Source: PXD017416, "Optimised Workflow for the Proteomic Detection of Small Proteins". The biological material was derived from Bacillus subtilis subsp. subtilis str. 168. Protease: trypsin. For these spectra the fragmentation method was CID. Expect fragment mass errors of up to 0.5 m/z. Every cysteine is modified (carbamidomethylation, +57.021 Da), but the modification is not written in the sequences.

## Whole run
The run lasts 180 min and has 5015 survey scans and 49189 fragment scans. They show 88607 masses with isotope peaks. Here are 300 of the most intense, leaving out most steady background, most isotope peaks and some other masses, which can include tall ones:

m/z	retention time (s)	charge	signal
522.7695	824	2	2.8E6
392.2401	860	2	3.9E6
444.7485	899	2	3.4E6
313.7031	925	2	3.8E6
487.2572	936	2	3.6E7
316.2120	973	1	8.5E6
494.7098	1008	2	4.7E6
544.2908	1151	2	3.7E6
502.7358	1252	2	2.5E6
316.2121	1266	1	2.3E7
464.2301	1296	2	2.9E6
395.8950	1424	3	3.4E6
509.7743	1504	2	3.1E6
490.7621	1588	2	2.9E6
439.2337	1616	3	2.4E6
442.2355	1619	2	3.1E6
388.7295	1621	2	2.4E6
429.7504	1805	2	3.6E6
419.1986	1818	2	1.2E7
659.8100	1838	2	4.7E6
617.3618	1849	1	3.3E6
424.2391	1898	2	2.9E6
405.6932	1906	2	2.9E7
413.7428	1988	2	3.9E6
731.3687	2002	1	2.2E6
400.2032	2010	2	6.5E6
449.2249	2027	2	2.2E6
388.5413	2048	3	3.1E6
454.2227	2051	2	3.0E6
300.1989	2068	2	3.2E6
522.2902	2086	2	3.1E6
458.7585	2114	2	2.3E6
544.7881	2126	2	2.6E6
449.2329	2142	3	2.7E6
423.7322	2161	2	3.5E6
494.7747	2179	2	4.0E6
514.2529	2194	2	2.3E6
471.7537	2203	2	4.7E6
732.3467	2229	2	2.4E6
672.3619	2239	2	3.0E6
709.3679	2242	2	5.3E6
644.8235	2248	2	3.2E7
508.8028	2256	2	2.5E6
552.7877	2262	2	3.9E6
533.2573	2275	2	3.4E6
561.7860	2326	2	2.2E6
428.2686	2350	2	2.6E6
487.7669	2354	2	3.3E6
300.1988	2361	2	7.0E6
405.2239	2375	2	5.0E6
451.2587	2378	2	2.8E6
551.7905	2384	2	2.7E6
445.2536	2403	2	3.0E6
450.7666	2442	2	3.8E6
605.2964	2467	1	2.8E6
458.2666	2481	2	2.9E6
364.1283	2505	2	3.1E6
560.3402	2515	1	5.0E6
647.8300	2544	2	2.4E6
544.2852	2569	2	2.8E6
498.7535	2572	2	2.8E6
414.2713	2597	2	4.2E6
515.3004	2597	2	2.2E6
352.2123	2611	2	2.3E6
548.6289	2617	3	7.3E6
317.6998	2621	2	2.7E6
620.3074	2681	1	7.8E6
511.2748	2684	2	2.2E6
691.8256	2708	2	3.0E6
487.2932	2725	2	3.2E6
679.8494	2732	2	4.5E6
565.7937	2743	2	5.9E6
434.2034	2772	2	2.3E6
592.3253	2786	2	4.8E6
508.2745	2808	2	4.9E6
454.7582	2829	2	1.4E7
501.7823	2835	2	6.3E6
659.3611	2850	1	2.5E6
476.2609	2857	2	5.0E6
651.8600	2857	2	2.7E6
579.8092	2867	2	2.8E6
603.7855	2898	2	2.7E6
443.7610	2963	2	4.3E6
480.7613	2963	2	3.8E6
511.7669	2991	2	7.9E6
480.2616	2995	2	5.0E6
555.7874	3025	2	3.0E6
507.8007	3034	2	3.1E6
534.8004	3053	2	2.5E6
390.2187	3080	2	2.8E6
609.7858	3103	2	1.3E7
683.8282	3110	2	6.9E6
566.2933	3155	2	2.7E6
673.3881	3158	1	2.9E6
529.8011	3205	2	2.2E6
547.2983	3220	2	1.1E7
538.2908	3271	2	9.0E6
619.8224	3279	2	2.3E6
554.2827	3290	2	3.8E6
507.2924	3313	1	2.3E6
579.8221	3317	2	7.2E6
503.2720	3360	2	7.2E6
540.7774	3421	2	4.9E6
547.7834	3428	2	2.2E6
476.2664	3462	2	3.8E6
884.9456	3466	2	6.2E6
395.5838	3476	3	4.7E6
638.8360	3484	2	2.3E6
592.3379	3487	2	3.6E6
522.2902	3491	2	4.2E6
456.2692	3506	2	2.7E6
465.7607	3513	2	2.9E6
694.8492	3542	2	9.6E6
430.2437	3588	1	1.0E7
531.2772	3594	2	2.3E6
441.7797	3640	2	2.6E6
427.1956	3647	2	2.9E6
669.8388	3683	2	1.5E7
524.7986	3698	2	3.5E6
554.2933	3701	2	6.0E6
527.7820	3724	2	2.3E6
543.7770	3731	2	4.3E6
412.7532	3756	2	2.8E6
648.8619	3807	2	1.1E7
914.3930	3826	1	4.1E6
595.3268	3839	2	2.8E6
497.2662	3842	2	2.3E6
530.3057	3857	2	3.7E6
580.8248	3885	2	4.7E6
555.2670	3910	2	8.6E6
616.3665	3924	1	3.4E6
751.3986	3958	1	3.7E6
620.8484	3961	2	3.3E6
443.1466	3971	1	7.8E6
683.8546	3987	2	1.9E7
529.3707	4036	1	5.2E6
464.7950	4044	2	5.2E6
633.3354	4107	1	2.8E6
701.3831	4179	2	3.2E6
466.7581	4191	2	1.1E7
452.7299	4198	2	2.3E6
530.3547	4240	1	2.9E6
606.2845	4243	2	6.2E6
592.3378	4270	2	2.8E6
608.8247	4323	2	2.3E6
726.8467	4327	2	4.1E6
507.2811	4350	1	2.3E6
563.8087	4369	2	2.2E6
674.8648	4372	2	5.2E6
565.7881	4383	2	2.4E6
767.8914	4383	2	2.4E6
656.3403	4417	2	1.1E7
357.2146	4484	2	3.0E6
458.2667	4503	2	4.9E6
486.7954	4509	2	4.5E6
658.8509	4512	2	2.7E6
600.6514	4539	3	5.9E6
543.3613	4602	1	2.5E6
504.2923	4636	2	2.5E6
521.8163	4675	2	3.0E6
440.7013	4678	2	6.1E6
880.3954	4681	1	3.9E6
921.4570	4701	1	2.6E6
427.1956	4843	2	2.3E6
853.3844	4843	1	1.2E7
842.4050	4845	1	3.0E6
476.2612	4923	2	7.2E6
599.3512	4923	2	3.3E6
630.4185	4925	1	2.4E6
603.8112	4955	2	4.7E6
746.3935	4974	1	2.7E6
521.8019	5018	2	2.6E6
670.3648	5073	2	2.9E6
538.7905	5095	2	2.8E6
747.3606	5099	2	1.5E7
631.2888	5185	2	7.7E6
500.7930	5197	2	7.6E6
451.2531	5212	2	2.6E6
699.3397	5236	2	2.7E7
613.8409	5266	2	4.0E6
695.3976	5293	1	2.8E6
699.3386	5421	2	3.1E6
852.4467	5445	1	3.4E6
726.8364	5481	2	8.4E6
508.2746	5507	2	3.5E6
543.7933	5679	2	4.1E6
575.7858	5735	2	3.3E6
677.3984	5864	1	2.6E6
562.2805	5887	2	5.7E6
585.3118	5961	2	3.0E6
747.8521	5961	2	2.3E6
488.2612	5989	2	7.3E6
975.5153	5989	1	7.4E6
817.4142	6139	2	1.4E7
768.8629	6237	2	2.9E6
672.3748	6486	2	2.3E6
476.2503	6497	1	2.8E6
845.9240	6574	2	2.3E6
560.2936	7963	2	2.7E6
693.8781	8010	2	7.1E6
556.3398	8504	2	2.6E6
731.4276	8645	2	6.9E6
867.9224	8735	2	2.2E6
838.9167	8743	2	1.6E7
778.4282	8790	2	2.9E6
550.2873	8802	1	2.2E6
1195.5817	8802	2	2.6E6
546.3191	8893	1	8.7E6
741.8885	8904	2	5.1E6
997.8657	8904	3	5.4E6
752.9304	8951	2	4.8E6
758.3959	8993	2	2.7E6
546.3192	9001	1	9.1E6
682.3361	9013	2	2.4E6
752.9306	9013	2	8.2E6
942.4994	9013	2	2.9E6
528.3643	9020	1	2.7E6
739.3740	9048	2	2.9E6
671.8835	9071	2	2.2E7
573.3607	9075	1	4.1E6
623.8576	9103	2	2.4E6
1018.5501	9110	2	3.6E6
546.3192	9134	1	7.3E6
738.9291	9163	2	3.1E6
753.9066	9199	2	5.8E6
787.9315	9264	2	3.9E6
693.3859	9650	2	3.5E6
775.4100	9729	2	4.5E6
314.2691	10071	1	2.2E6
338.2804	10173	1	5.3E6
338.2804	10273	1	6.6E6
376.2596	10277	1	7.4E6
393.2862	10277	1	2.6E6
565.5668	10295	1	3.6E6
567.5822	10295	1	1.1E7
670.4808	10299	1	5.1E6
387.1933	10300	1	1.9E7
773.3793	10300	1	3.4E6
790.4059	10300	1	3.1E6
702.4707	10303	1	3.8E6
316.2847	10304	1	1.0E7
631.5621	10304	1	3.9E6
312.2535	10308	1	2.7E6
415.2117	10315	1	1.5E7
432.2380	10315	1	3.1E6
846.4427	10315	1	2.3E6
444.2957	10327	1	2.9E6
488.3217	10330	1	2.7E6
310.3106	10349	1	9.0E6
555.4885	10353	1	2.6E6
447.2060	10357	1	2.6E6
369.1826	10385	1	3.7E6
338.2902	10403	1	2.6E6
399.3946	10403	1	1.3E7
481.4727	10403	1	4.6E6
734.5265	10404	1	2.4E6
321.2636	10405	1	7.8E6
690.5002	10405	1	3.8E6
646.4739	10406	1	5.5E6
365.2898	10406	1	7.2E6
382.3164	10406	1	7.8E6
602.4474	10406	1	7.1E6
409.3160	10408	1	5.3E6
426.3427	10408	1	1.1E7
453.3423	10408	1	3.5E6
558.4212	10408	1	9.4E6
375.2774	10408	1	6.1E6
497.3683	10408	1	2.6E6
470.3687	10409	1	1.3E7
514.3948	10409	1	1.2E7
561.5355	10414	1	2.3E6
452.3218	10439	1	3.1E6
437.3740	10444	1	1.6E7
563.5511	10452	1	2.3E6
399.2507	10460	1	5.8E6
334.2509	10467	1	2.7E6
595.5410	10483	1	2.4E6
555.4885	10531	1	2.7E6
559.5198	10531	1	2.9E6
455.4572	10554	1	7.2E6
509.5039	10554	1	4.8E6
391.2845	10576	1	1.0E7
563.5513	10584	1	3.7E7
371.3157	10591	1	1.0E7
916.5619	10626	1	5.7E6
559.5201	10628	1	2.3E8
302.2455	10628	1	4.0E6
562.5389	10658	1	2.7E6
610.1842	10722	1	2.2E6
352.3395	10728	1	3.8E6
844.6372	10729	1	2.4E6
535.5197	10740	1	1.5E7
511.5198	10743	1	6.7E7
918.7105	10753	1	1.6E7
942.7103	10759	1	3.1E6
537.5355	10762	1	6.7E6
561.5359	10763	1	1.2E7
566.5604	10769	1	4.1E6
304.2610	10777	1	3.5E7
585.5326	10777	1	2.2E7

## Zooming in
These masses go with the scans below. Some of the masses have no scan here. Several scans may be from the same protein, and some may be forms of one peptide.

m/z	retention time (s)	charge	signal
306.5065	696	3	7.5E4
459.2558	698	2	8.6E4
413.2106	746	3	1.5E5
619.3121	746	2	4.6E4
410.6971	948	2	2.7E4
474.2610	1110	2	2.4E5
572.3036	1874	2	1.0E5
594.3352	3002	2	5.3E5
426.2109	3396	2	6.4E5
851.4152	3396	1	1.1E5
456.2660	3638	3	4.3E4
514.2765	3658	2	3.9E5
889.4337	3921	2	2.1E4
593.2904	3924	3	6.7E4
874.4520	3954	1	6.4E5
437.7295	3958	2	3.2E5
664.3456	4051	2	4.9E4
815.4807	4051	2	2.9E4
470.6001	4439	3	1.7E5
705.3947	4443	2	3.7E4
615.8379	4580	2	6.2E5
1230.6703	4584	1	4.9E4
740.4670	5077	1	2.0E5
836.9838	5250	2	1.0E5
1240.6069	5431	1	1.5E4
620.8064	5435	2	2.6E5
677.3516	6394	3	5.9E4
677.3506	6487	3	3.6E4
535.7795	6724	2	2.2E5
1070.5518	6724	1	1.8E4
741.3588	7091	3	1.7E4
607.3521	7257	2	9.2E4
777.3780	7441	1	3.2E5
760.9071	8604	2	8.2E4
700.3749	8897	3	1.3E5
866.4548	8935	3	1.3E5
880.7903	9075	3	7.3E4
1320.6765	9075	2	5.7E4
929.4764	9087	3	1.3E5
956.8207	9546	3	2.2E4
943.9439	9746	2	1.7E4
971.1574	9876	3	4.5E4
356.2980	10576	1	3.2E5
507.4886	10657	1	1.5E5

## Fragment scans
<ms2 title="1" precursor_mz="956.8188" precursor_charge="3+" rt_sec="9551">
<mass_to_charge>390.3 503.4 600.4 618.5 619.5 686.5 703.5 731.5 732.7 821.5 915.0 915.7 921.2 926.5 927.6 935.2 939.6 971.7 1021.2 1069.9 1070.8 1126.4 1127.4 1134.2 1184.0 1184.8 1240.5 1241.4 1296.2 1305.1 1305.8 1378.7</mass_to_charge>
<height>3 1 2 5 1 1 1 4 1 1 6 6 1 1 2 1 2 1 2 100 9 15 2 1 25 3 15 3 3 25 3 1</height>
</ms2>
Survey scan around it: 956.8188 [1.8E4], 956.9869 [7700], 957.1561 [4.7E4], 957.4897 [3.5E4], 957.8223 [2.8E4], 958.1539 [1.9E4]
Peptide call: IFELDIPVLGICYGMQLMTHYLGGK, probability 0.90
Peak identities:
y16++ 915.0
y19++ +PVL 1069.9
y20++ +I 1126.4
y21++ +D 1184.0
y22++ +L 1240.5
b3 +IFE 390.3
b4 +L 503.4
b5 +D 618.5
b6 +I 731.5
b8 +PV 927.6
b5-H2O 600.4
y23++ or b22++ 1305.1
b5 isotope 619.5
b6 isotope 732.7

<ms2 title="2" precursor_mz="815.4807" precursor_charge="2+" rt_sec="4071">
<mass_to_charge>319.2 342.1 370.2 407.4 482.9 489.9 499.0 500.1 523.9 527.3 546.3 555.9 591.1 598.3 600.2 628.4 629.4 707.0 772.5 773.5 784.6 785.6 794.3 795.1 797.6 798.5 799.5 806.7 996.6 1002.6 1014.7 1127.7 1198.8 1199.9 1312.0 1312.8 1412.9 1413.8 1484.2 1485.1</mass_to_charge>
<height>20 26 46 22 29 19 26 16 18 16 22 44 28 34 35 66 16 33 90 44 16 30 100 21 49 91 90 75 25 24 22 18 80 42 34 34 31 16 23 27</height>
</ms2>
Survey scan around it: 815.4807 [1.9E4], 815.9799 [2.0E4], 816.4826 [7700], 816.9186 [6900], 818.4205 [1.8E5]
Peptide call: RVSALTPSTTLAITAK, probability 0.99
Peak identities:
y3 +TAK 319.2
y10 1002.6
b5 527.3
b6 +T 628.4
b10 1014.7
b11 +L 1127.7
b12 +A 1198.8
b13 +I 1312.0
b14 +T 1412.9
b14++ 707.0
b10-H2O 996.6
a8 784.6
b12++ or y12-H2O++ 600.2
precursor-H2O++ 806.7
b6 isotope 629.4
b12 isotope 1199.9
b13 isotope 1312.8
b14 isotope 1413.8

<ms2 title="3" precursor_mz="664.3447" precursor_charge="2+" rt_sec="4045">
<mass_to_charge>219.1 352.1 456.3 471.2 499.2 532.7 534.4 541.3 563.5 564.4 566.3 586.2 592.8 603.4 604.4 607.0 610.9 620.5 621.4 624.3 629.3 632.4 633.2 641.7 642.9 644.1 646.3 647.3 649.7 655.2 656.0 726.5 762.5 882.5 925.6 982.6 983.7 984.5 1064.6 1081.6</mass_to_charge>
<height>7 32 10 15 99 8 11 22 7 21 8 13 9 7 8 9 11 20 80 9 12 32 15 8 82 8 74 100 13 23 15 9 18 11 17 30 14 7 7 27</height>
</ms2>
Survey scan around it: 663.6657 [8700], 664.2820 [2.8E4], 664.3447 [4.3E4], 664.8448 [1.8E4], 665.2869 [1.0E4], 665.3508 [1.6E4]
Peptide call: FVVGYVESK[+43.0058]EK, probability 0.65; alternatively FVVGYVESKEK[+43.0058], probability 0.20
The site of the modification is ambiguous.
Peak identities (best match):
y4 534.4
y6 +VE 762.5
y7 +Y 925.6
y8 +G 982.6
y9 +V 1081.6
y9++ 541.3
b5 566.3
y9-NH3 1064.6
precursor-H2O++ 655.2
y8 isotope 983.7

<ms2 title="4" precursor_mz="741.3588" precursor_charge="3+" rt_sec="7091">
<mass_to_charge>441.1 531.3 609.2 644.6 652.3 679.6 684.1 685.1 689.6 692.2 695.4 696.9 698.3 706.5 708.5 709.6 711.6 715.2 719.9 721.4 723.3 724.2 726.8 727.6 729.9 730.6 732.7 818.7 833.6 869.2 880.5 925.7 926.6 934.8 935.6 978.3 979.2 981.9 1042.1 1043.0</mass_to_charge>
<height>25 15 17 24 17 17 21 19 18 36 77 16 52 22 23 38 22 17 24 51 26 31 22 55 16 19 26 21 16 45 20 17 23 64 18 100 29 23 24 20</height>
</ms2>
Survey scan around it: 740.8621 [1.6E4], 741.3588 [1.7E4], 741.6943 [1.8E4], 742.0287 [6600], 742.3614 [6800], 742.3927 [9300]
Peptide call: [+43.0058]-SHSMTGWRIGYAAGSEDIIK, probability 0.35
Peak identities:
y13++ 696.9
y15++ +GW 818.7
y16++ +T 869.2
y17++ +M 934.8
y18++ +S 978.3
y19+++ +H 698.3
b18++ 981.9
b17++ or y17-H2O++ 925.7

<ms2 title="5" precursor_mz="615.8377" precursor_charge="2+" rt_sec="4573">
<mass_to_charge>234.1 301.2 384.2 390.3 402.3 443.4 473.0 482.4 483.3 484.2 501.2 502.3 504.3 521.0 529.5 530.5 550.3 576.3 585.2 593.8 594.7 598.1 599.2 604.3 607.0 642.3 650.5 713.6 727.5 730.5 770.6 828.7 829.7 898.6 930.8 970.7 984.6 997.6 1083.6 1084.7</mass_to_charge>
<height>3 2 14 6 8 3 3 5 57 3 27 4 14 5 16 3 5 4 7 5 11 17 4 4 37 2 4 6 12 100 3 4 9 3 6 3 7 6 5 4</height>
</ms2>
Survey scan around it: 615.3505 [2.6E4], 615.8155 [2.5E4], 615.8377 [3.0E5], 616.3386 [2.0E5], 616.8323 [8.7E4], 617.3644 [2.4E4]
Peptide call: [+43.0058]-EQTVIINGVSK, probability 0.90
Peak identities:
y2 +SK 234.1
y4 +GV 390.3
y5 +N 504.3
y7 +II 730.5
y8 +V 829.7
y9 +T 930.8
b2 +[+43.0058]-EQ 301.2
b3 +T 402.3
b4 +V 501.2
b6 +II 727.5
b8 +NG 898.6
b9 +V 997.6
y7-NH3 713.6
b3-H2O 384.2
b4-H2O 483.3
precursor-H2O++ 607.0
b4 isotope 502.3

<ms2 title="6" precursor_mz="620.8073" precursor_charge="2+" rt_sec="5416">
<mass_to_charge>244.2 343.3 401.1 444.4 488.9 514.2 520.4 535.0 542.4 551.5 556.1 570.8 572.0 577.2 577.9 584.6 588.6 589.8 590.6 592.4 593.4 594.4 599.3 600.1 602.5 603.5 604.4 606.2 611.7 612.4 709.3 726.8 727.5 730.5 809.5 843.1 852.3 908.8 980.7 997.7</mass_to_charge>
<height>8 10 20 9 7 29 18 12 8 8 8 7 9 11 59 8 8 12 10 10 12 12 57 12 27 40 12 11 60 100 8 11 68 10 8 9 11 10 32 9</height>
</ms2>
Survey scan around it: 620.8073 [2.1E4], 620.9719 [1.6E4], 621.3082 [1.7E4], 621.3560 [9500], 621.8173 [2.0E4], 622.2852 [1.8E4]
Peptide call: [+43.0058]-ELDLPDAPAEK, probability 0.85
Peak identities:
y4 444.4
y7 +PDA 727.5
y10++ +LDL 535.0
b3 +[+43.0058]-ELD 401.1
b4 +L 514.2
b5-H2O 593.4
precursor-H2O++ 611.7

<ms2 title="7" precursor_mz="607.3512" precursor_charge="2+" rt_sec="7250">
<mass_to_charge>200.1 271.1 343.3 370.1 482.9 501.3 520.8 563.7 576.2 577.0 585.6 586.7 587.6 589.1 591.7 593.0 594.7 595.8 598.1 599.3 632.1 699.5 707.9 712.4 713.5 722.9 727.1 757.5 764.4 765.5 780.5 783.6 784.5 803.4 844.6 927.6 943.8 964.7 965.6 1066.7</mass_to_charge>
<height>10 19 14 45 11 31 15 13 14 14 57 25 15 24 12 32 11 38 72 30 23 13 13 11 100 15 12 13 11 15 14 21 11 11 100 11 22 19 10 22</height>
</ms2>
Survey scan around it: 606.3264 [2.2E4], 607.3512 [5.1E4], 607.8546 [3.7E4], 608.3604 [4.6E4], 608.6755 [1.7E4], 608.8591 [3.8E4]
Peptide call: [+43.0058]-VGAVMPSGLVIK, probability 0.35
Peak identities:
y7 713.5
y8 +M 844.6
y9 +V 943.8
b2 +[+43.0058]-VG 200.1
b3 +A 271.1
b4 +V 370.1
b5 +M 501.3

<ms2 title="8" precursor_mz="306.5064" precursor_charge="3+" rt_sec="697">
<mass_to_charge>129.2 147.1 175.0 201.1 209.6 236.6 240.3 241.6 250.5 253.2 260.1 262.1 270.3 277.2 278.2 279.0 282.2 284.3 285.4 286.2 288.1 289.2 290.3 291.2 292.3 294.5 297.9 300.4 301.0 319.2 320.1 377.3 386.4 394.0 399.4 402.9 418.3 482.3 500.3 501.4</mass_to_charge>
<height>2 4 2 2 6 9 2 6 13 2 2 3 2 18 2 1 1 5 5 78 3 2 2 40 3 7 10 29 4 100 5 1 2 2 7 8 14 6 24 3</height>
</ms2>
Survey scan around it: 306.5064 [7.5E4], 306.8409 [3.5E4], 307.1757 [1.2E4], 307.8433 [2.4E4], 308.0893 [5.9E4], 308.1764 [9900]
Peptide call: IRETVGDK, probability 0.99
Peak identities:
y1 +K 147.1
y2 +D 262.1
y3 +G 319.2
y4 +V 418.3
y4++ 209.6
y7++ +RET 402.9
b2 +IR 270.3
b3 +E 399.4
b4 +T 500.3
b4++ 250.5
b5++ +V 300.4
b7++ +GD 386.4
b4-H2O 482.3
b5-H2O++ 291.2
b4 isotope 501.4

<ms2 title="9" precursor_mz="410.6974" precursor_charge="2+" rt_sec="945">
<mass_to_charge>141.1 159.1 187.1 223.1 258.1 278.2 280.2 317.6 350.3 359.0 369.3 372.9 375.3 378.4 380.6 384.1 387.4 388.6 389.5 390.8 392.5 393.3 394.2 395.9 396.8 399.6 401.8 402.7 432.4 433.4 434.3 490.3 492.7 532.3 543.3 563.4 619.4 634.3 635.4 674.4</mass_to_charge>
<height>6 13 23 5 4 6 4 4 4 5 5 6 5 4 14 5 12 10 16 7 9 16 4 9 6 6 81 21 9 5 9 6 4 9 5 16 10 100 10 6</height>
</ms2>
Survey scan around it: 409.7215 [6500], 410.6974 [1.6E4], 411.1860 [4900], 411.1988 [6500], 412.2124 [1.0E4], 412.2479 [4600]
Peptide call: GEAEGVMK, probability 0.99
Peak identities:
y2 +MK 278.2
y4 +GV 434.3
y5 +E 563.4
y6 +A 634.3
b2 +GE 187.1
b3 +A 258.1
b6 +EGV 543.3
b7 +M 674.4
b4-H2O 369.3
a2 159.1
precursor-H2O++ 401.8
y6 isotope 635.4

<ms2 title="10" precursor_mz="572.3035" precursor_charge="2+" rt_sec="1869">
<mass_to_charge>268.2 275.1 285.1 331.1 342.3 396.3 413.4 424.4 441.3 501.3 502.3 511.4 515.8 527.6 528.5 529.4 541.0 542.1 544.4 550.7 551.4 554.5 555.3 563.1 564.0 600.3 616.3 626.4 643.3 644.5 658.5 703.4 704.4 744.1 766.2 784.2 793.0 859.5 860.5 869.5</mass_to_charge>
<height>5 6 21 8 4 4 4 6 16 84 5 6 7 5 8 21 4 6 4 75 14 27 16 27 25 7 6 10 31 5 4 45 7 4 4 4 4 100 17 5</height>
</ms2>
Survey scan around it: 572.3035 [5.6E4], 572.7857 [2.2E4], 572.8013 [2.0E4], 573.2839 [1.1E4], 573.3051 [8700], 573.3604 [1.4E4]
Peptide call: LK[+43.0058]GVSDPEQK, probability 0.85; alternatively [+43.0058]-LKGVSDPEQK, probability 0.05
The site of the modification is ambiguous.
Peak identities (best match):
y2 +QK 275.1
y4 +PE 501.3
y5 +D 616.3
y6 +S 703.4
y8 +GV 859.5
y9++ +K[+43.0058] 515.8
b2 +LK[+43.0058] 285.1
b3 +G 342.3
b4 +V 441.3
b6 +SD 643.3
b8 +PE 869.5
b2-NH3 268.2
b4-NH3 424.4
b5-NH3 511.4
a4 413.4
precursor-H2O++ 563.1
y4 isotope 502.3
y6 isotope 704.4
y8 isotope 860.5

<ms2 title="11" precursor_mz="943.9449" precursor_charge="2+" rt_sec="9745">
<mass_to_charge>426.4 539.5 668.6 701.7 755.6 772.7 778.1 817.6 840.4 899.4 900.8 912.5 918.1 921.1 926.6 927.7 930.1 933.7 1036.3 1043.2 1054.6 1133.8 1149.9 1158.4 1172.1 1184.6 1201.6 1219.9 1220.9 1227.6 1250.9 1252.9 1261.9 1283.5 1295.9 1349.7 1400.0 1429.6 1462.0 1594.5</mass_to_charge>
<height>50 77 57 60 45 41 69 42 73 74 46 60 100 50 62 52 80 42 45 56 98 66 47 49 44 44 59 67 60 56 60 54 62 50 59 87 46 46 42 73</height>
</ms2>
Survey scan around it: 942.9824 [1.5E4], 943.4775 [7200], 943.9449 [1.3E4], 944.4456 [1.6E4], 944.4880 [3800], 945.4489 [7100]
Peptide call: no peptide assigned

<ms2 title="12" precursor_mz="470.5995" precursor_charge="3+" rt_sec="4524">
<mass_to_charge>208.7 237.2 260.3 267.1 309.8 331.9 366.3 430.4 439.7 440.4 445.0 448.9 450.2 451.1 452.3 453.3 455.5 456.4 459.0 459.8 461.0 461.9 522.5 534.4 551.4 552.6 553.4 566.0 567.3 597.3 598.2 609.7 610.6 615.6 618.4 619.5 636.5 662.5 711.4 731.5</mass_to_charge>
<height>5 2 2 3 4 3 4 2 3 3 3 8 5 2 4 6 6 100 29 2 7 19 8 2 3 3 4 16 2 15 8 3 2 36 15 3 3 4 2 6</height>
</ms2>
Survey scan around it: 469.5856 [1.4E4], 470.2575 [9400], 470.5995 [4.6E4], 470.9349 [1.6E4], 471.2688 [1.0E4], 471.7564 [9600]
Peptide call: [+43.0058]-HVSIAQLSDRLK, probability 0.85
Peak identities:
y2 +LK 260.3
y5 +SDR 618.4
y6 +L 731.5
y6++ 366.3
y7++ +Q 430.4
y9++ +IA 522.5
y10++ +S 566.0
y11++ +V 615.6
b5 551.4
b8++ +QLS 440.4
y5 isotope 619.5

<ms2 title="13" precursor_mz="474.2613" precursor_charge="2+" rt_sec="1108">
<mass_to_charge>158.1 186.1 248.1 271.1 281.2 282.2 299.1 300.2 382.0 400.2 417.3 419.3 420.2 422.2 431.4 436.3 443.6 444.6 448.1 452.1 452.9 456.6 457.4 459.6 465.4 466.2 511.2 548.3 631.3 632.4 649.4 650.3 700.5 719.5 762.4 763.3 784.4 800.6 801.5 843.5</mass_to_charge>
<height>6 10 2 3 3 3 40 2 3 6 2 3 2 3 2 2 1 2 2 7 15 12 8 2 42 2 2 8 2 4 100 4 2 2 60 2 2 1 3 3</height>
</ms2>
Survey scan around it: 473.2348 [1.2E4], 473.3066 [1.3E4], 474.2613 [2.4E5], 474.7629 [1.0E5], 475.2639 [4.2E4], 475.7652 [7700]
Peptide call: NAITEK[+43.0058]TK, probability 0.90
Peak identities:
y2 +TK 248.1
y3 +K[+43.0058] 419.3
y4 +E 548.3
y5 +T 649.4
y6 +I 762.4
b2 +NA 186.1
b3 +I 299.1
b4 +T 400.2
b7 +EK[+43.0058]T 801.5
y5-H2O 631.3
y5-NH3 632.4
b3-H2O 281.2
b3-NH3 282.2
b5-H2O 511.2
b7-NH3 784.4
a2 158.1
a3 271.1
precursor-H2O++ 465.4
y5 isotope 650.3
y6 isotope 763.3

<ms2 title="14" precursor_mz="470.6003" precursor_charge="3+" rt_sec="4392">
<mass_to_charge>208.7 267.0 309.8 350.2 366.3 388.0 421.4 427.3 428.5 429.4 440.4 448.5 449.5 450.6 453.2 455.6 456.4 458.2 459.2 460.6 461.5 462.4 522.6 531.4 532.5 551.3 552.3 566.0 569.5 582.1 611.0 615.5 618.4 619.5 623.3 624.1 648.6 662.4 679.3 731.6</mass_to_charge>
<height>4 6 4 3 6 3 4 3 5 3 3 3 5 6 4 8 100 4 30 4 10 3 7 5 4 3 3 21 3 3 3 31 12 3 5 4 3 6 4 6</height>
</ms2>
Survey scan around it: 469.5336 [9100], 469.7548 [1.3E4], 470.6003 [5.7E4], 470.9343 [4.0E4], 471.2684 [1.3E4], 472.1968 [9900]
Same precursor as scan 12, but 2 min earlier. Recurring here: scan 12's b5, b8++, y5, y6, y6++, y9++, y10++ and y11++.
Peptide call: [+43.0058]-HVSIAQLSDRLK, probability 0.85
Peak identities:
y4 531.4
y5 +S 618.4
y6 +L 731.6
y6++ 366.3
y9++ +IAQ 522.6
y10++ +S 566.0
y11++ +V 615.5
b5 551.3
b8++ +QLS 440.4
y5 isotope 619.5

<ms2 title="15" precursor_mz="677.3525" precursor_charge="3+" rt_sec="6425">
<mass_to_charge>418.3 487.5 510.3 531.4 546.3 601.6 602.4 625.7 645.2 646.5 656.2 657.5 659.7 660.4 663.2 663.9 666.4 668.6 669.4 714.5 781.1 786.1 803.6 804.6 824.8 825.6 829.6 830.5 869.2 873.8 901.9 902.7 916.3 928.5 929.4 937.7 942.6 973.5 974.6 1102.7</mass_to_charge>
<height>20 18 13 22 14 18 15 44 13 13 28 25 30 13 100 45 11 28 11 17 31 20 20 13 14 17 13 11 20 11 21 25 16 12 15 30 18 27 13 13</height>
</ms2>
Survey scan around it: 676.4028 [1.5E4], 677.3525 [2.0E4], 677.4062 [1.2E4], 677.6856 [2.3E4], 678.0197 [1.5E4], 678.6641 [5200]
Peptide call: [+43.0058]-LAGGKPVYVEGLEENHFK, probability 0.85
Peak identities:
y6 803.6
y8 +GL 973.5
y8++ 487.5
y9 +E 1102.7
y10++ +V 601.6
y13++ +PVY 781.1
y15++ +GK 873.8
y16++ +G 901.9
y17++ +A 937.7
y17+++ 625.7
b7 666.4
b8 +Y 829.6
b9 +V 928.5
b16++ 869.2
b17++ +F 942.6
y6 isotope 804.6
y8 isotope 974.6

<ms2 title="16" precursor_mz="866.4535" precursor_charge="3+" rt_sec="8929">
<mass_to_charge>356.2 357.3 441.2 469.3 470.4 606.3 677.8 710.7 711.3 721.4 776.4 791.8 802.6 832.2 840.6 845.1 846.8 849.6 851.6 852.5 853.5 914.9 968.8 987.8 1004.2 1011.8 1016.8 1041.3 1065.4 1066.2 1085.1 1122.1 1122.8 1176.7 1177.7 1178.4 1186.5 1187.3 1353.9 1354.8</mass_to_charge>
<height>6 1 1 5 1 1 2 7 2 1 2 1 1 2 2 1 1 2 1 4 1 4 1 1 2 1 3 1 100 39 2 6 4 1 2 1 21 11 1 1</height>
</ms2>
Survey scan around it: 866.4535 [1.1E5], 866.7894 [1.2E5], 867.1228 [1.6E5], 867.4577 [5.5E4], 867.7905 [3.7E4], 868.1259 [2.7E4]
Peptide call: LIEIPGFSCVKPEGAFYLFPNAK, probability 0.90
Peak identities:
y7 852.5
y16++ 914.9
y18++ +GF 1016.8
y19++ +P 1065.4
y19+++ 710.7
y21++ +EI 1186.5
b3 +LIE 356.2
b4 +I 469.3
b3 isotope 357.3
b4 isotope 470.4
y7 isotope 853.5

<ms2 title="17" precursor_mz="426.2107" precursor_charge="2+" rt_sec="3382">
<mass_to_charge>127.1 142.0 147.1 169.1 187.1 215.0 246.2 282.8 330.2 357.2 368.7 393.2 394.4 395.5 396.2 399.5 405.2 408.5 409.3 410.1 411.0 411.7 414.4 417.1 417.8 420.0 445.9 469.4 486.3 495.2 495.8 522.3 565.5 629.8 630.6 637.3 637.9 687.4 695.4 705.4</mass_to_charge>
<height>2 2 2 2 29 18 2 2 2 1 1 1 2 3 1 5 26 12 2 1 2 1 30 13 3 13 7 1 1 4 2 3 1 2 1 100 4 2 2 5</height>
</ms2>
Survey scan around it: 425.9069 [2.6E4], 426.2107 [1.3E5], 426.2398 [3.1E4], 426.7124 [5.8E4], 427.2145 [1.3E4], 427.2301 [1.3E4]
Peptide call: DVDEFVK, probability 0.99
Peak identities:
y1 +K 147.1
y4 +EFV 522.3
y5 +D 637.3
b2 +DV 215.0
b6 705.4
a2 187.1
precursor-H2O++ 417.1

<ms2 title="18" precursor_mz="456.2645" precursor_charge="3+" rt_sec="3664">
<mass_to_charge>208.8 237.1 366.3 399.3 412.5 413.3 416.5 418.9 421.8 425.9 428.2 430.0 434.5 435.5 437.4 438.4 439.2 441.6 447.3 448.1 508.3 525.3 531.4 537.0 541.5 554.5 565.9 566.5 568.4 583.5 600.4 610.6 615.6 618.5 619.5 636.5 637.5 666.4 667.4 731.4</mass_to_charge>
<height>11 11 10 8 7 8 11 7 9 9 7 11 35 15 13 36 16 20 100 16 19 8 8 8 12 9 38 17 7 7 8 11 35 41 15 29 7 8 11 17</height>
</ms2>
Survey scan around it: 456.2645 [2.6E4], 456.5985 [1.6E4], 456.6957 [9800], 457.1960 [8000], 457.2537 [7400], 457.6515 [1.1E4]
Compared with scan 12, the neutral mass is about 43.00 Da lighter. Recurring here: scan 12's y5, y6, y10++ and y11++. Shifted by that mass, divided by the ion's charge: scan 12's b5 to 508.3, b8++ to 418.9.
Peptide call: HVSIAQLSDRLK, probability 0.99
Peak identities:
y3 +RLK 416.5
y3++ 208.8
y4 +D 531.4
y5 +S 618.5
y6 +L 731.4
y10++ 565.9
y11++ +V 615.6
b2 +HV 237.1
b4 +SI 437.4
b5 +A 508.3
b6 +Q 636.5
b8++ +LS 418.9
b10++ +DR 554.5
y3-NH3 399.3
y5-H2O 600.4
y6++ or b7-H2O++ 366.3
y5 isotope 619.5
b6 isotope 637.5

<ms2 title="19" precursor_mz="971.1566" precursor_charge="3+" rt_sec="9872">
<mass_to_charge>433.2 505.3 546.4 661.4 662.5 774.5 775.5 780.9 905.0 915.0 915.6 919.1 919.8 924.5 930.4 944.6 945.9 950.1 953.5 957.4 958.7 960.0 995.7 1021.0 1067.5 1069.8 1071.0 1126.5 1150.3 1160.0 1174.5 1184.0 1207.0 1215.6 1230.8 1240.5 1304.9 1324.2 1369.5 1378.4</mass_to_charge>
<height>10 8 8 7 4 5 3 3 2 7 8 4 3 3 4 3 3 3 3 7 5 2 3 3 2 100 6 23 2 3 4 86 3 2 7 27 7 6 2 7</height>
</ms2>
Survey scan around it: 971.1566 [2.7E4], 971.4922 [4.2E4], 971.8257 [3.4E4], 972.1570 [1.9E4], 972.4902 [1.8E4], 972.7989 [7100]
Peptide call: [+43.0058]-IFELDIPVLGICYGMQLMTHYLGGK, probability 0.40
Peak identities:
y16++ 915.0
y18++ +VL 1021.0
y19++ +P 1069.8
y20++ +I 1126.5
y21++ +D 1184.0
y22++ +L 1240.5
y23++ +E 1304.9
y24++ +F 1378.4
b3 +[+43.0058]-IFE 433.2
b4 +L 546.4
b5 +D 661.4
b6 +I 774.5
b5 isotope 662.5

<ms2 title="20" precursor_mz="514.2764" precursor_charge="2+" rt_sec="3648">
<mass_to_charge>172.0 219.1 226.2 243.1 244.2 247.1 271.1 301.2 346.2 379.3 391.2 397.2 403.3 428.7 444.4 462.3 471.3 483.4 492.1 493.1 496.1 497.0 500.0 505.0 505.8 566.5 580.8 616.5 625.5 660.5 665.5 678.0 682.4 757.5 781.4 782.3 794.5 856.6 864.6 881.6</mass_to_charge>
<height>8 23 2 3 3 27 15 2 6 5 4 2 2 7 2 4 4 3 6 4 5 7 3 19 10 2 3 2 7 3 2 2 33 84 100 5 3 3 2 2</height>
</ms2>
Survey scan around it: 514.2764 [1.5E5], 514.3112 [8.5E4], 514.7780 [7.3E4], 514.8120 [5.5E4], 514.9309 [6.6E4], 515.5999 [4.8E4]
Peptide call: FVVGYVESK, probability 0.99
Peak identities:
y4 462.3
y5 +Y 625.5
y6 +G 682.4
y7 +V 781.4
y7++ 391.2
b2 +FV 247.1
b3 +V 346.2
b4 +G 403.3
b6 +YV 665.5
b7 +E 794.5
b8 +S 881.6
y4-H2O 444.4
a2 219.1
precursor-H2O++ 505.0
y7 isotope 782.3

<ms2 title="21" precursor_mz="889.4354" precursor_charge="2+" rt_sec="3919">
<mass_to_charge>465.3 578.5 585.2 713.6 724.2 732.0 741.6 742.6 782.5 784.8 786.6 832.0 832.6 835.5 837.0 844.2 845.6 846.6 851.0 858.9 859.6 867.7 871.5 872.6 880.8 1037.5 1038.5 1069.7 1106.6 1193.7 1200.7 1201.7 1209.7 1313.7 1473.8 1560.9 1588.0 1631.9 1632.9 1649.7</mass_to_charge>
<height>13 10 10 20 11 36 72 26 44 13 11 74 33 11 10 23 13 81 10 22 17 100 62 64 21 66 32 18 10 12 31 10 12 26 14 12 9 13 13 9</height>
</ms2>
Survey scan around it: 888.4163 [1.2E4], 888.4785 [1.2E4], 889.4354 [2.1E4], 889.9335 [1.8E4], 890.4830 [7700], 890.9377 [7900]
Peptide call: DAELRGVPSSGMICSAK, probability 0.99
Peak identities:
y4 465.3
y5 +I 578.5
y10 1037.5
y12 +GV 1193.7
y14++ +LR 732.0
y16++ +AE 832.0
b7 741.6
b11 1069.7
b12 +M 1200.7
b13 +I 1313.7
b14 +C 1473.8
b15 +S 1560.9
b16 +A 1631.9
y8-H2O 835.5
a7 713.6
precursor-H2O++ 880.8
b7 isotope 742.6
y10 isotope 1038.5
b12 isotope 1201.7
b16 isotope 1632.9

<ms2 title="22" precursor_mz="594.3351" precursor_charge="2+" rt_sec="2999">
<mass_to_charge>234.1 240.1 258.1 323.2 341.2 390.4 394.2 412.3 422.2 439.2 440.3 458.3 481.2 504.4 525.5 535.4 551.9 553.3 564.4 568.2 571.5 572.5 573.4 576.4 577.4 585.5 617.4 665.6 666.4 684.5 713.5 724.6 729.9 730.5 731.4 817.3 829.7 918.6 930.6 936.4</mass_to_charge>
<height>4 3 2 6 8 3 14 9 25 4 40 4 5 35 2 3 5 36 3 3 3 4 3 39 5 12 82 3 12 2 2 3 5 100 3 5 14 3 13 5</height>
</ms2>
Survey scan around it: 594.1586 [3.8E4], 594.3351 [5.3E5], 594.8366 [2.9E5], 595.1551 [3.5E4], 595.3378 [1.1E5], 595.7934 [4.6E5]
Against scan 5, this peptide measures about 43.01 Da lighter. Shared peaks include that scan's y2, y4, y5, y7, y8 and y9. Moved by the same mass: scan 5's b2 to 258.1, b4 to 458.3, b6 to 684.5.
Peptide call: EQTVIINGVSK, probability 0.99
Peak identities:
y2 +SK 234.1
y4 +GV 390.4
y5 +N 504.4
y6 +I 617.4
y7 +I 730.5
y8 +V 829.7
y9 +T 930.6
b2 +EQ 258.1
b4 +TV 458.3
b5 +I 571.5
b6 +I 684.5
y7-NH3 713.5
b2-H2O 240.1
b3-H2O 341.2
b4-H2O 440.3
b5-H2O 553.3
b6-H2O 666.4
precursor-H2O++ 585.5
y7 isotope 731.4

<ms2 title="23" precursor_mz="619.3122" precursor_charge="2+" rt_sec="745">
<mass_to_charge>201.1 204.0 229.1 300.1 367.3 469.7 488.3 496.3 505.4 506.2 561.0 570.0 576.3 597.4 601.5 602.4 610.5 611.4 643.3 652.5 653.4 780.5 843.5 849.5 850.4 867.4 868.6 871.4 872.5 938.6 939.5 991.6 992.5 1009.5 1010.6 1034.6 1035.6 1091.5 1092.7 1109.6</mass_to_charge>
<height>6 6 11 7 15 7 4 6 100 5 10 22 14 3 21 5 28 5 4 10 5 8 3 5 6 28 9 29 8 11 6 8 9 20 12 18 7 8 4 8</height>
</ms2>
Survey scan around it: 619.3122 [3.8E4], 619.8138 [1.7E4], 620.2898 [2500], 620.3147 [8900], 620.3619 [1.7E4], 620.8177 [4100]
Peptide call: VEAASQREYGK, probability 0.99
Peak identities:
y2 +GK 204.0
y3 +Y 367.3
y4 +E 496.3
y5 +R 652.5
y6 +Q 780.5
y7 +S 867.4
y8 +A 938.6
y8++ 469.7
y9 +A 1009.5
y9++ 505.4
y10++ +E 570.0
b2 +VE 229.1
b3 +A 300.1
b8 871.4
b9 +Y 1034.6
b10 +G 1091.5
y7-H2O 849.5
y7-NH3 850.4
y9-H2O 991.6
y9-NH3 992.5
y10-H2O++ 561.0
a2 201.1
a8 843.5
precursor-H2O++ 610.5
y5 isotope 653.4
y7 isotope 868.6
b8 isotope 872.5
y8 isotope 939.5
y9 isotope 1010.6
b9 isotope 1035.6
b10 isotope 1092.7

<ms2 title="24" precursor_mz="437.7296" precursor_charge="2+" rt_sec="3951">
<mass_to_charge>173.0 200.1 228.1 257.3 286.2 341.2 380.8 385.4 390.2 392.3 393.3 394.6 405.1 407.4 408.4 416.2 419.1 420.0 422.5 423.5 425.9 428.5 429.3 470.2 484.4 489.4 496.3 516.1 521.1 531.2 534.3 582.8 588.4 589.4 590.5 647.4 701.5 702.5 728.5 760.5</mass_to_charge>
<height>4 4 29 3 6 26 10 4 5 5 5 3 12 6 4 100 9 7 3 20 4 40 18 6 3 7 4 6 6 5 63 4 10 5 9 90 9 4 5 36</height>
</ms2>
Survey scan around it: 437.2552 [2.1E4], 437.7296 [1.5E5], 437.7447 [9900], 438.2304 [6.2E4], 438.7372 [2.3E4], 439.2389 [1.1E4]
Peptide call: [+43.0058]-ALLEEEK, probability 0.85
Peak identities:
y3 +EEK 405.1
y4 +E 534.3
y5 +L 647.4
y6 +L 760.5
y6++ 380.8
b2 +[+43.0058]-AL 228.1
b3 +L 341.2
b4 +E 470.2
b6 +EE 728.5
a2 200.1
precursor-H2O++ 428.5

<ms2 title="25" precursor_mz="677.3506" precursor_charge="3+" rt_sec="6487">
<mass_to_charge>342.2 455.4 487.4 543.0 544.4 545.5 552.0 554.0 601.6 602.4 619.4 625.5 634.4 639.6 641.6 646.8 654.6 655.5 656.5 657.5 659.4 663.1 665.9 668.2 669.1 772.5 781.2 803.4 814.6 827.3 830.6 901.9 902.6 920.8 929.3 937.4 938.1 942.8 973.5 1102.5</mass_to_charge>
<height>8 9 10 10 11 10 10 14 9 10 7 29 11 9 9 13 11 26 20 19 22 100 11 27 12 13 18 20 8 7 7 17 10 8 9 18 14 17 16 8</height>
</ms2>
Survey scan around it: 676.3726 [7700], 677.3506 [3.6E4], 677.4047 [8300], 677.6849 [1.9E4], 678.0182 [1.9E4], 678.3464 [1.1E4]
Same precursor as scan 15. Recurring here: scan 15's y8, y8++, y9, y10++, y13++, y16++, y17++ and y17+++.
Peptide call: [+43.0058]-LAGGKPVYVEGLEENHFK, probability 0.90
Peak identities:
y6 803.4
y8 +GL 973.5
y8++ 487.4
y9 +E 1102.5
y9++ 552.0
y10++ +V 601.6
y13++ +PVY 781.2
y16++ +GGK 901.9
y17++ +A 937.4
y17+++ 625.5
b4 342.2
b17++ 942.8
y17-H2O+++ 619.4

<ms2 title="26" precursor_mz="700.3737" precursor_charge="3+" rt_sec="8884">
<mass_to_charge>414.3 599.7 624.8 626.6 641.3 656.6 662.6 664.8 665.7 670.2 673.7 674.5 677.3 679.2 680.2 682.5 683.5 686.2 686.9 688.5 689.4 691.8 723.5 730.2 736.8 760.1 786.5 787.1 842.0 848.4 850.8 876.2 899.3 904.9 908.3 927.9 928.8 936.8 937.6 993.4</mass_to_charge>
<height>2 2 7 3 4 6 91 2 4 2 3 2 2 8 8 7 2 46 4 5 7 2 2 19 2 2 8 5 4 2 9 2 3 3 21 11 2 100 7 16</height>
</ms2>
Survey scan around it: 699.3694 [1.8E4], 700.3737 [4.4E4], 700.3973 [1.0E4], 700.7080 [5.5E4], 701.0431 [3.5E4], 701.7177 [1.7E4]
Peptide call: [+43.0058]-AIGDQLTCIFVDHGLLRK, probability 0.85
Peak identities:
y6 723.5
y12++ 730.2
y14++ +QL 850.8
y15++ +D 908.3
y16++ +G 936.8
y17++ +I 993.4
y17+++ 662.6
b6 641.3
y16-H2O++ or y16-NH3++ 927.9

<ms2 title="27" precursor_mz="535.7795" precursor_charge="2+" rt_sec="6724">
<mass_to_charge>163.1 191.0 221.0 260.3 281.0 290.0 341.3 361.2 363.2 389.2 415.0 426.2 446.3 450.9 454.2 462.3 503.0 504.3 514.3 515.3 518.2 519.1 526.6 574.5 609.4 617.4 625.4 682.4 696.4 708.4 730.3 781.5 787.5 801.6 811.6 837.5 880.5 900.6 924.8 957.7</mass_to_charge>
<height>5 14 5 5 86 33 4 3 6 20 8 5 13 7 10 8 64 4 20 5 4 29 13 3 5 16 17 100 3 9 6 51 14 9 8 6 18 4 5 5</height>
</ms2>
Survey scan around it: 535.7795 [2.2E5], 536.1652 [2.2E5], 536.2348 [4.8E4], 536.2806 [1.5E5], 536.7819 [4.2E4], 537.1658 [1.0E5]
Compared with scan 20, the neutral mass is about 43.01 Da heavier. The peaks in common include scan 20's y4, y5, y6 and y7. Shifted by that mass: scan 20's b2 to 290.0, b3 to 389.2, b4 to 446.3, b6 to 708.4, b7 to 837.5.
Peptide call: [+43.0058]-FVVGYVESK, probability 0.90
Peak identities:
y3 +ESK 363.2
y4 +V 462.3
y5 +Y 625.4
y6 +G 682.4
y7 +V 781.5
y8 +V 880.5
b1 +[+43.0058]-F 191.0
b2 +V 290.0
b3 +V 389.2
b4 +G 446.3
b5 +Y 609.4
b6 +V 708.4
b7 +E 837.5
a1 163.1
a3 361.2
precursor-H2O++ 526.6

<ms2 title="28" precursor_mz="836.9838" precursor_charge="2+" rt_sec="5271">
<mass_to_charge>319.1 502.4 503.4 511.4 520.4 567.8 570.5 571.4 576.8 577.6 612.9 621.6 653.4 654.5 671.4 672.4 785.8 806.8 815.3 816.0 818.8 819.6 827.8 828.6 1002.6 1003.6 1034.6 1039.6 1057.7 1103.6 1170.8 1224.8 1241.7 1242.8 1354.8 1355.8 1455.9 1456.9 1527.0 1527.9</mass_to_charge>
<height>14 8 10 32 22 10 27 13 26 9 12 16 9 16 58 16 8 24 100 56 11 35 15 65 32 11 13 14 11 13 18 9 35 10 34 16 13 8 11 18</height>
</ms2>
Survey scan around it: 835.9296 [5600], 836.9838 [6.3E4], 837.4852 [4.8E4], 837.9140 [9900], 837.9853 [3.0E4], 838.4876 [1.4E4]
Against scan 2, this peptide measures about 43.01 Da heavier. The peaks in common include that scan's y10. Moved by the same mass: scan 2's b5 to 570.5, b6 to 671.4, b10 to 1057.7, b11 to 1170.8, b12 to 1241.7.
Peptide call: [+43.0058]-RVSALTPSTTLAITAK, probability 0.55
Peak identities:
y5 503.4
y10 1002.6
y11 +T 1103.6
b5 570.5
b6 +T 671.4
b10 1057.7
b11 +L 1170.8
b12 +A 1241.7
b12++ 621.6
b13 +I 1354.8
b15 +TA 1527.0
b6-H2O 653.4
b6-NH3 654.5
b10-H2O 1039.6
b12-NH3 1224.8
b14 or y15-H2O 1455.9
precursor-H2O++ 827.8
b5 isotope 571.4
b6 isotope 672.4
y10 isotope 1003.6
b12 isotope 1242.8
b13 isotope 1355.8

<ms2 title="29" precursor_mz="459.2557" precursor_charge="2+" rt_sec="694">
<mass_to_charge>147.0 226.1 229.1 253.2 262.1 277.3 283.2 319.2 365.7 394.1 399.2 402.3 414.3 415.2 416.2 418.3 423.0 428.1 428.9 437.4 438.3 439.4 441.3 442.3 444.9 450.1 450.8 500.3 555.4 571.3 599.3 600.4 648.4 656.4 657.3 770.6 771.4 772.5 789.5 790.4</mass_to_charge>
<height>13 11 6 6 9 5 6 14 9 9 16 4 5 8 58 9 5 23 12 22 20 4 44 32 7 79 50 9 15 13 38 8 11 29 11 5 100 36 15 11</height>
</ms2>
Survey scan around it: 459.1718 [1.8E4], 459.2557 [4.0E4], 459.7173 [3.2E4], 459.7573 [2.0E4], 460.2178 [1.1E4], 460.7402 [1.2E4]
The same neutral mass as scan 8, in a different charge state and at about the same time. Shared peaks include that scan's b3, b4, y1, y2, y3 and y4.
Peptide call: IRETVGDK, probability 0.99
Peak identities:
y1 +K 147.0
y2 +D 262.1
y3 +G 319.2
y4 +V 418.3
y6 +ET 648.4
b3 +IRE 399.2
b4 +T 500.3
b5 +V 599.3
b6 +G 656.4
b7 +D 771.4
b2-NH3 253.2
precursor-H2O++ 450.1
b5 isotope 600.4
b6 isotope 657.3
b7 isotope 772.5

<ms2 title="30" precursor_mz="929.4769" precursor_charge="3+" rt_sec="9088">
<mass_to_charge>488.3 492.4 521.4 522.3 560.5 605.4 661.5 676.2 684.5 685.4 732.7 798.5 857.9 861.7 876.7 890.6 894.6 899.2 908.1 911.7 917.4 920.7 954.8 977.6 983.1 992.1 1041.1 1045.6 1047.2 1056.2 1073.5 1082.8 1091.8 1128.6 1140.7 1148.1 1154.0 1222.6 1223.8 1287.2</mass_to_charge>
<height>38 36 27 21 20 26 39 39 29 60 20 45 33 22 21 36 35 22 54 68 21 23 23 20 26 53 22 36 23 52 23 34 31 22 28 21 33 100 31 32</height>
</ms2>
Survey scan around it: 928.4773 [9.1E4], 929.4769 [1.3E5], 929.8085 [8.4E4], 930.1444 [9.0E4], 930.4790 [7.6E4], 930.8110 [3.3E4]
Peptide call: [+43.0058]-GIDYLAQGTLYTDIIESGTATAQTIK, probability 0.40
Peak identities:
y5 560.5
y6 +T 661.5
y7 +A 732.7
y9 +GT 890.6
y19++ 992.1
y20++ +Q 1056.2
y21++ +A 1091.8
y22++ +L 1148.1
y24++ +DY 1287.2
b4 492.4
b5 +L 605.4
y18-H2O++ 954.8
y19-H2O++ 983.1
y20-H2O++ 1047.2
b22-H2O++ 1140.7
y10 or b18++ 977.6

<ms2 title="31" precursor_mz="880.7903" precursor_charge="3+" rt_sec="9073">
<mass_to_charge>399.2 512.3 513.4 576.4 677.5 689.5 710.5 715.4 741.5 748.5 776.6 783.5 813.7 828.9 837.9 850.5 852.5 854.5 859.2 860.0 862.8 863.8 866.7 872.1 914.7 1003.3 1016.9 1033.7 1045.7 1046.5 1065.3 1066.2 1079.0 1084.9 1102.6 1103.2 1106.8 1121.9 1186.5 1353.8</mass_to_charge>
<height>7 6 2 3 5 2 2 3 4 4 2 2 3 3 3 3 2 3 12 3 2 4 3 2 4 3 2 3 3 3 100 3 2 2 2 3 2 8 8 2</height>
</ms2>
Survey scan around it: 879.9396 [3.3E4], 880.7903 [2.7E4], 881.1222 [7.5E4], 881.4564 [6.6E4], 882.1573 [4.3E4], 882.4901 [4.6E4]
Against scan 16, the neutral mass is about 43.01 Da heavier. The peaks in common include that scan's y7, y16++ and y19++. Moved by the same mass: scan 16's b3 to 399.2, b4 to 512.3.
Peptide call: [+43.0058]-LIEIPGFSCVKPEGAFYLFPNAK, probability 0.85
Peak identities:
y5 576.4
y6 +L 689.5
y7 +Y 852.5
y12 1353.8
y12++ 677.5
y13++ +K 741.5
y16++ +SCV 914.7
y19++ +PGF 1065.3
y20++ +I 1121.9
b3 +[+43.0058]-LIE 399.2
b4 +I 512.3
b19++ 1106.8
b4 isotope 513.4

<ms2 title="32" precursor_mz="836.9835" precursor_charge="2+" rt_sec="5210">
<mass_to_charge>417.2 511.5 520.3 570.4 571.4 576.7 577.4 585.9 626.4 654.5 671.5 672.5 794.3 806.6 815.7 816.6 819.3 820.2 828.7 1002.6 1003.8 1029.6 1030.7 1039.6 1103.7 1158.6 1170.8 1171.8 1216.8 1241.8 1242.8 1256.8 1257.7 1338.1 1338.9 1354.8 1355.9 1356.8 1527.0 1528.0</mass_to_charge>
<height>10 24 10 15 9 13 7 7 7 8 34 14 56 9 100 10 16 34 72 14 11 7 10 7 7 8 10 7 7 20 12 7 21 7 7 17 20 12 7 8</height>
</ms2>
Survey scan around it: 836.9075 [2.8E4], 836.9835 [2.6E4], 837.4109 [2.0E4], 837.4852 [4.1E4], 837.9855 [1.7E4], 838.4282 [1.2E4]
Peptide call: [+43.0058]-RVSALTPSTTLAITAK, probability 0.30
Peak identities:
y10 1002.6
y11 +T 1103.7
y12 +L 1216.8
b5 570.4
b6 +T 671.5
b11 1170.8
b11++ 585.9
b12 +A 1241.8
b13 +I 1354.8
b15 +TA 1527.0
b6-NH3 654.5
b10-H2O 1039.6
a10 1029.6
b6 isotope 672.5
y10 isotope 1003.8
b11 isotope 1171.8
b12 isotope 1242.8

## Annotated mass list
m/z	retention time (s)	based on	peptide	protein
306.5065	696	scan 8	IRETVGDK	guaA
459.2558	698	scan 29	IRETVGDK	guaA
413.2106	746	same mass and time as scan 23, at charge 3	VEAASQREYGK	guaA
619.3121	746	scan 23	VEAASQREYGK	guaA
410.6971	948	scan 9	GEAEGVMK	guaA
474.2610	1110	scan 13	NAITEK[+43.0058]TK	aspB
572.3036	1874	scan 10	LK[+43.0058]GVSDPEQK (site uncertain)	guaA
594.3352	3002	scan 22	EQTVIINGVSK	aspB
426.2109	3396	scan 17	DVDEFVK	aspB
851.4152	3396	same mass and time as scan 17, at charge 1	DVDEFVK	aspB
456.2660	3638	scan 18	HVSIAQLSDRLK	aspB
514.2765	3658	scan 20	FVVGYVESK	ytpR
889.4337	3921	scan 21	DAELRGVPSSGMICSAK	ytpR
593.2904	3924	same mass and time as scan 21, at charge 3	DAELRGVPSSGMICSAK	ytpR
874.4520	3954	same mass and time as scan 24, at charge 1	[+43.0058]-ALLEEEK	aspB
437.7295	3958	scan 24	[+43.0058]-ALLEEEK	aspB
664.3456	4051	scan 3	FVVGYVESK[+43.0058]EK (site uncertain)	ytpR
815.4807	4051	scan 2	RVSALTPSTTLAITAK	aspB
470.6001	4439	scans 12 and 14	[+43.0058]-HVSIAQLSDRLK	aspB
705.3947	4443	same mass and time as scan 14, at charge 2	[+43.0058]-HVSIAQLSDRLK	aspB
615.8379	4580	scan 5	[+43.0058]-EQTVIINGVSK	aspB
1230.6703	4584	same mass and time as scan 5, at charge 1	[+43.0058]-EQTVIINGVSK	aspB
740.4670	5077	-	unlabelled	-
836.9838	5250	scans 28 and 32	[+43.0058]-RVSALTPSTTLAITAK (uncertain)	aspB, if the peptide is right
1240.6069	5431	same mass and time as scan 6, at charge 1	[+43.0058]-ELDLPDAPAEK	ytpR
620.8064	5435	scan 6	[+43.0058]-ELDLPDAPAEK	ytpR
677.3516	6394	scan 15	[+43.0058]-LAGGKPVYVEGLEENHFK	aspB
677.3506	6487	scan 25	[+43.0058]-LAGGKPVYVEGLEENHFK	aspB
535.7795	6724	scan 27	[+43.0058]-FVVGYVESK	ytpR
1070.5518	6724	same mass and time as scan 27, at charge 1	[+43.0058]-FVVGYVESK	ytpR
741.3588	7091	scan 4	[+43.0058]-SHSMTGWRIGYAAGSEDIIK (only a guess)	aspB, if the peptide is right
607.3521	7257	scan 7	[+43.0058]-VGAVMPSGLVIK (only a guess)	ytpR, if the peptide is right
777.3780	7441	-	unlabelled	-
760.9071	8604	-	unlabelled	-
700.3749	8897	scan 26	[+43.0058]-AIGDQLTCIFVDHGLLRK	guaA
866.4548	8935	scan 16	LIEIPGFSCVKPEGAFYLFPNAK	aspB
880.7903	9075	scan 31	[+43.0058]-LIEIPGFSCVKPEGAFYLFPNAK	aspB
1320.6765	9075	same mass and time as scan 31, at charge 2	[+43.0058]-LIEIPGFSCVKPEGAFYLFPNAK	aspB
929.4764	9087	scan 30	[+43.0058]-GIDYLAQGTLYTDIIESGTATAQTIK (only a guess)	guaA, if the peptide is right
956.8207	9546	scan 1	IFELDIPVLGICYGMQLMTHYLGGK	guaA
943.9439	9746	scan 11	unlabelled	-
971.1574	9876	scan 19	[+43.0058]-IFELDIPVLGICYGMQLMTHYLGGK (only a guess)	guaA, if the peptide is right
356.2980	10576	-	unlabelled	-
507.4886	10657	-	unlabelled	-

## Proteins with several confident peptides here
- Scans 1, 8, 9, 10, 23, 26 and 29: 6 peptides of GMP synthase [glutamine-hydrolyzing] (guaA, P29727). These scans cover residues 74-109, 212-219, 241-266 and 289-298 of its 513 residues. Scans 19 and 30 may belong here too.
- Scans 2, 5, 12, 13, 14, 15, 16, 17, 18, 22, 24, 25 and 31: 8 peptides of Aspartate aminotransferase (aspB, P53001). These scans cover residues 6-21, 133-150, 158-165, 215-237, 307-329 and 339-352 of its 393 residues. Scans 4, 28 and 32 may belong here too.
- Scans 3, 6, 20, 21 and 27: 4 peptides of Putative tRNA-binding protein YtpR (ytpR, O34943). These scans cover residues 96-106 and 157-184 of its 201 residues. Scan 7 may belong here too.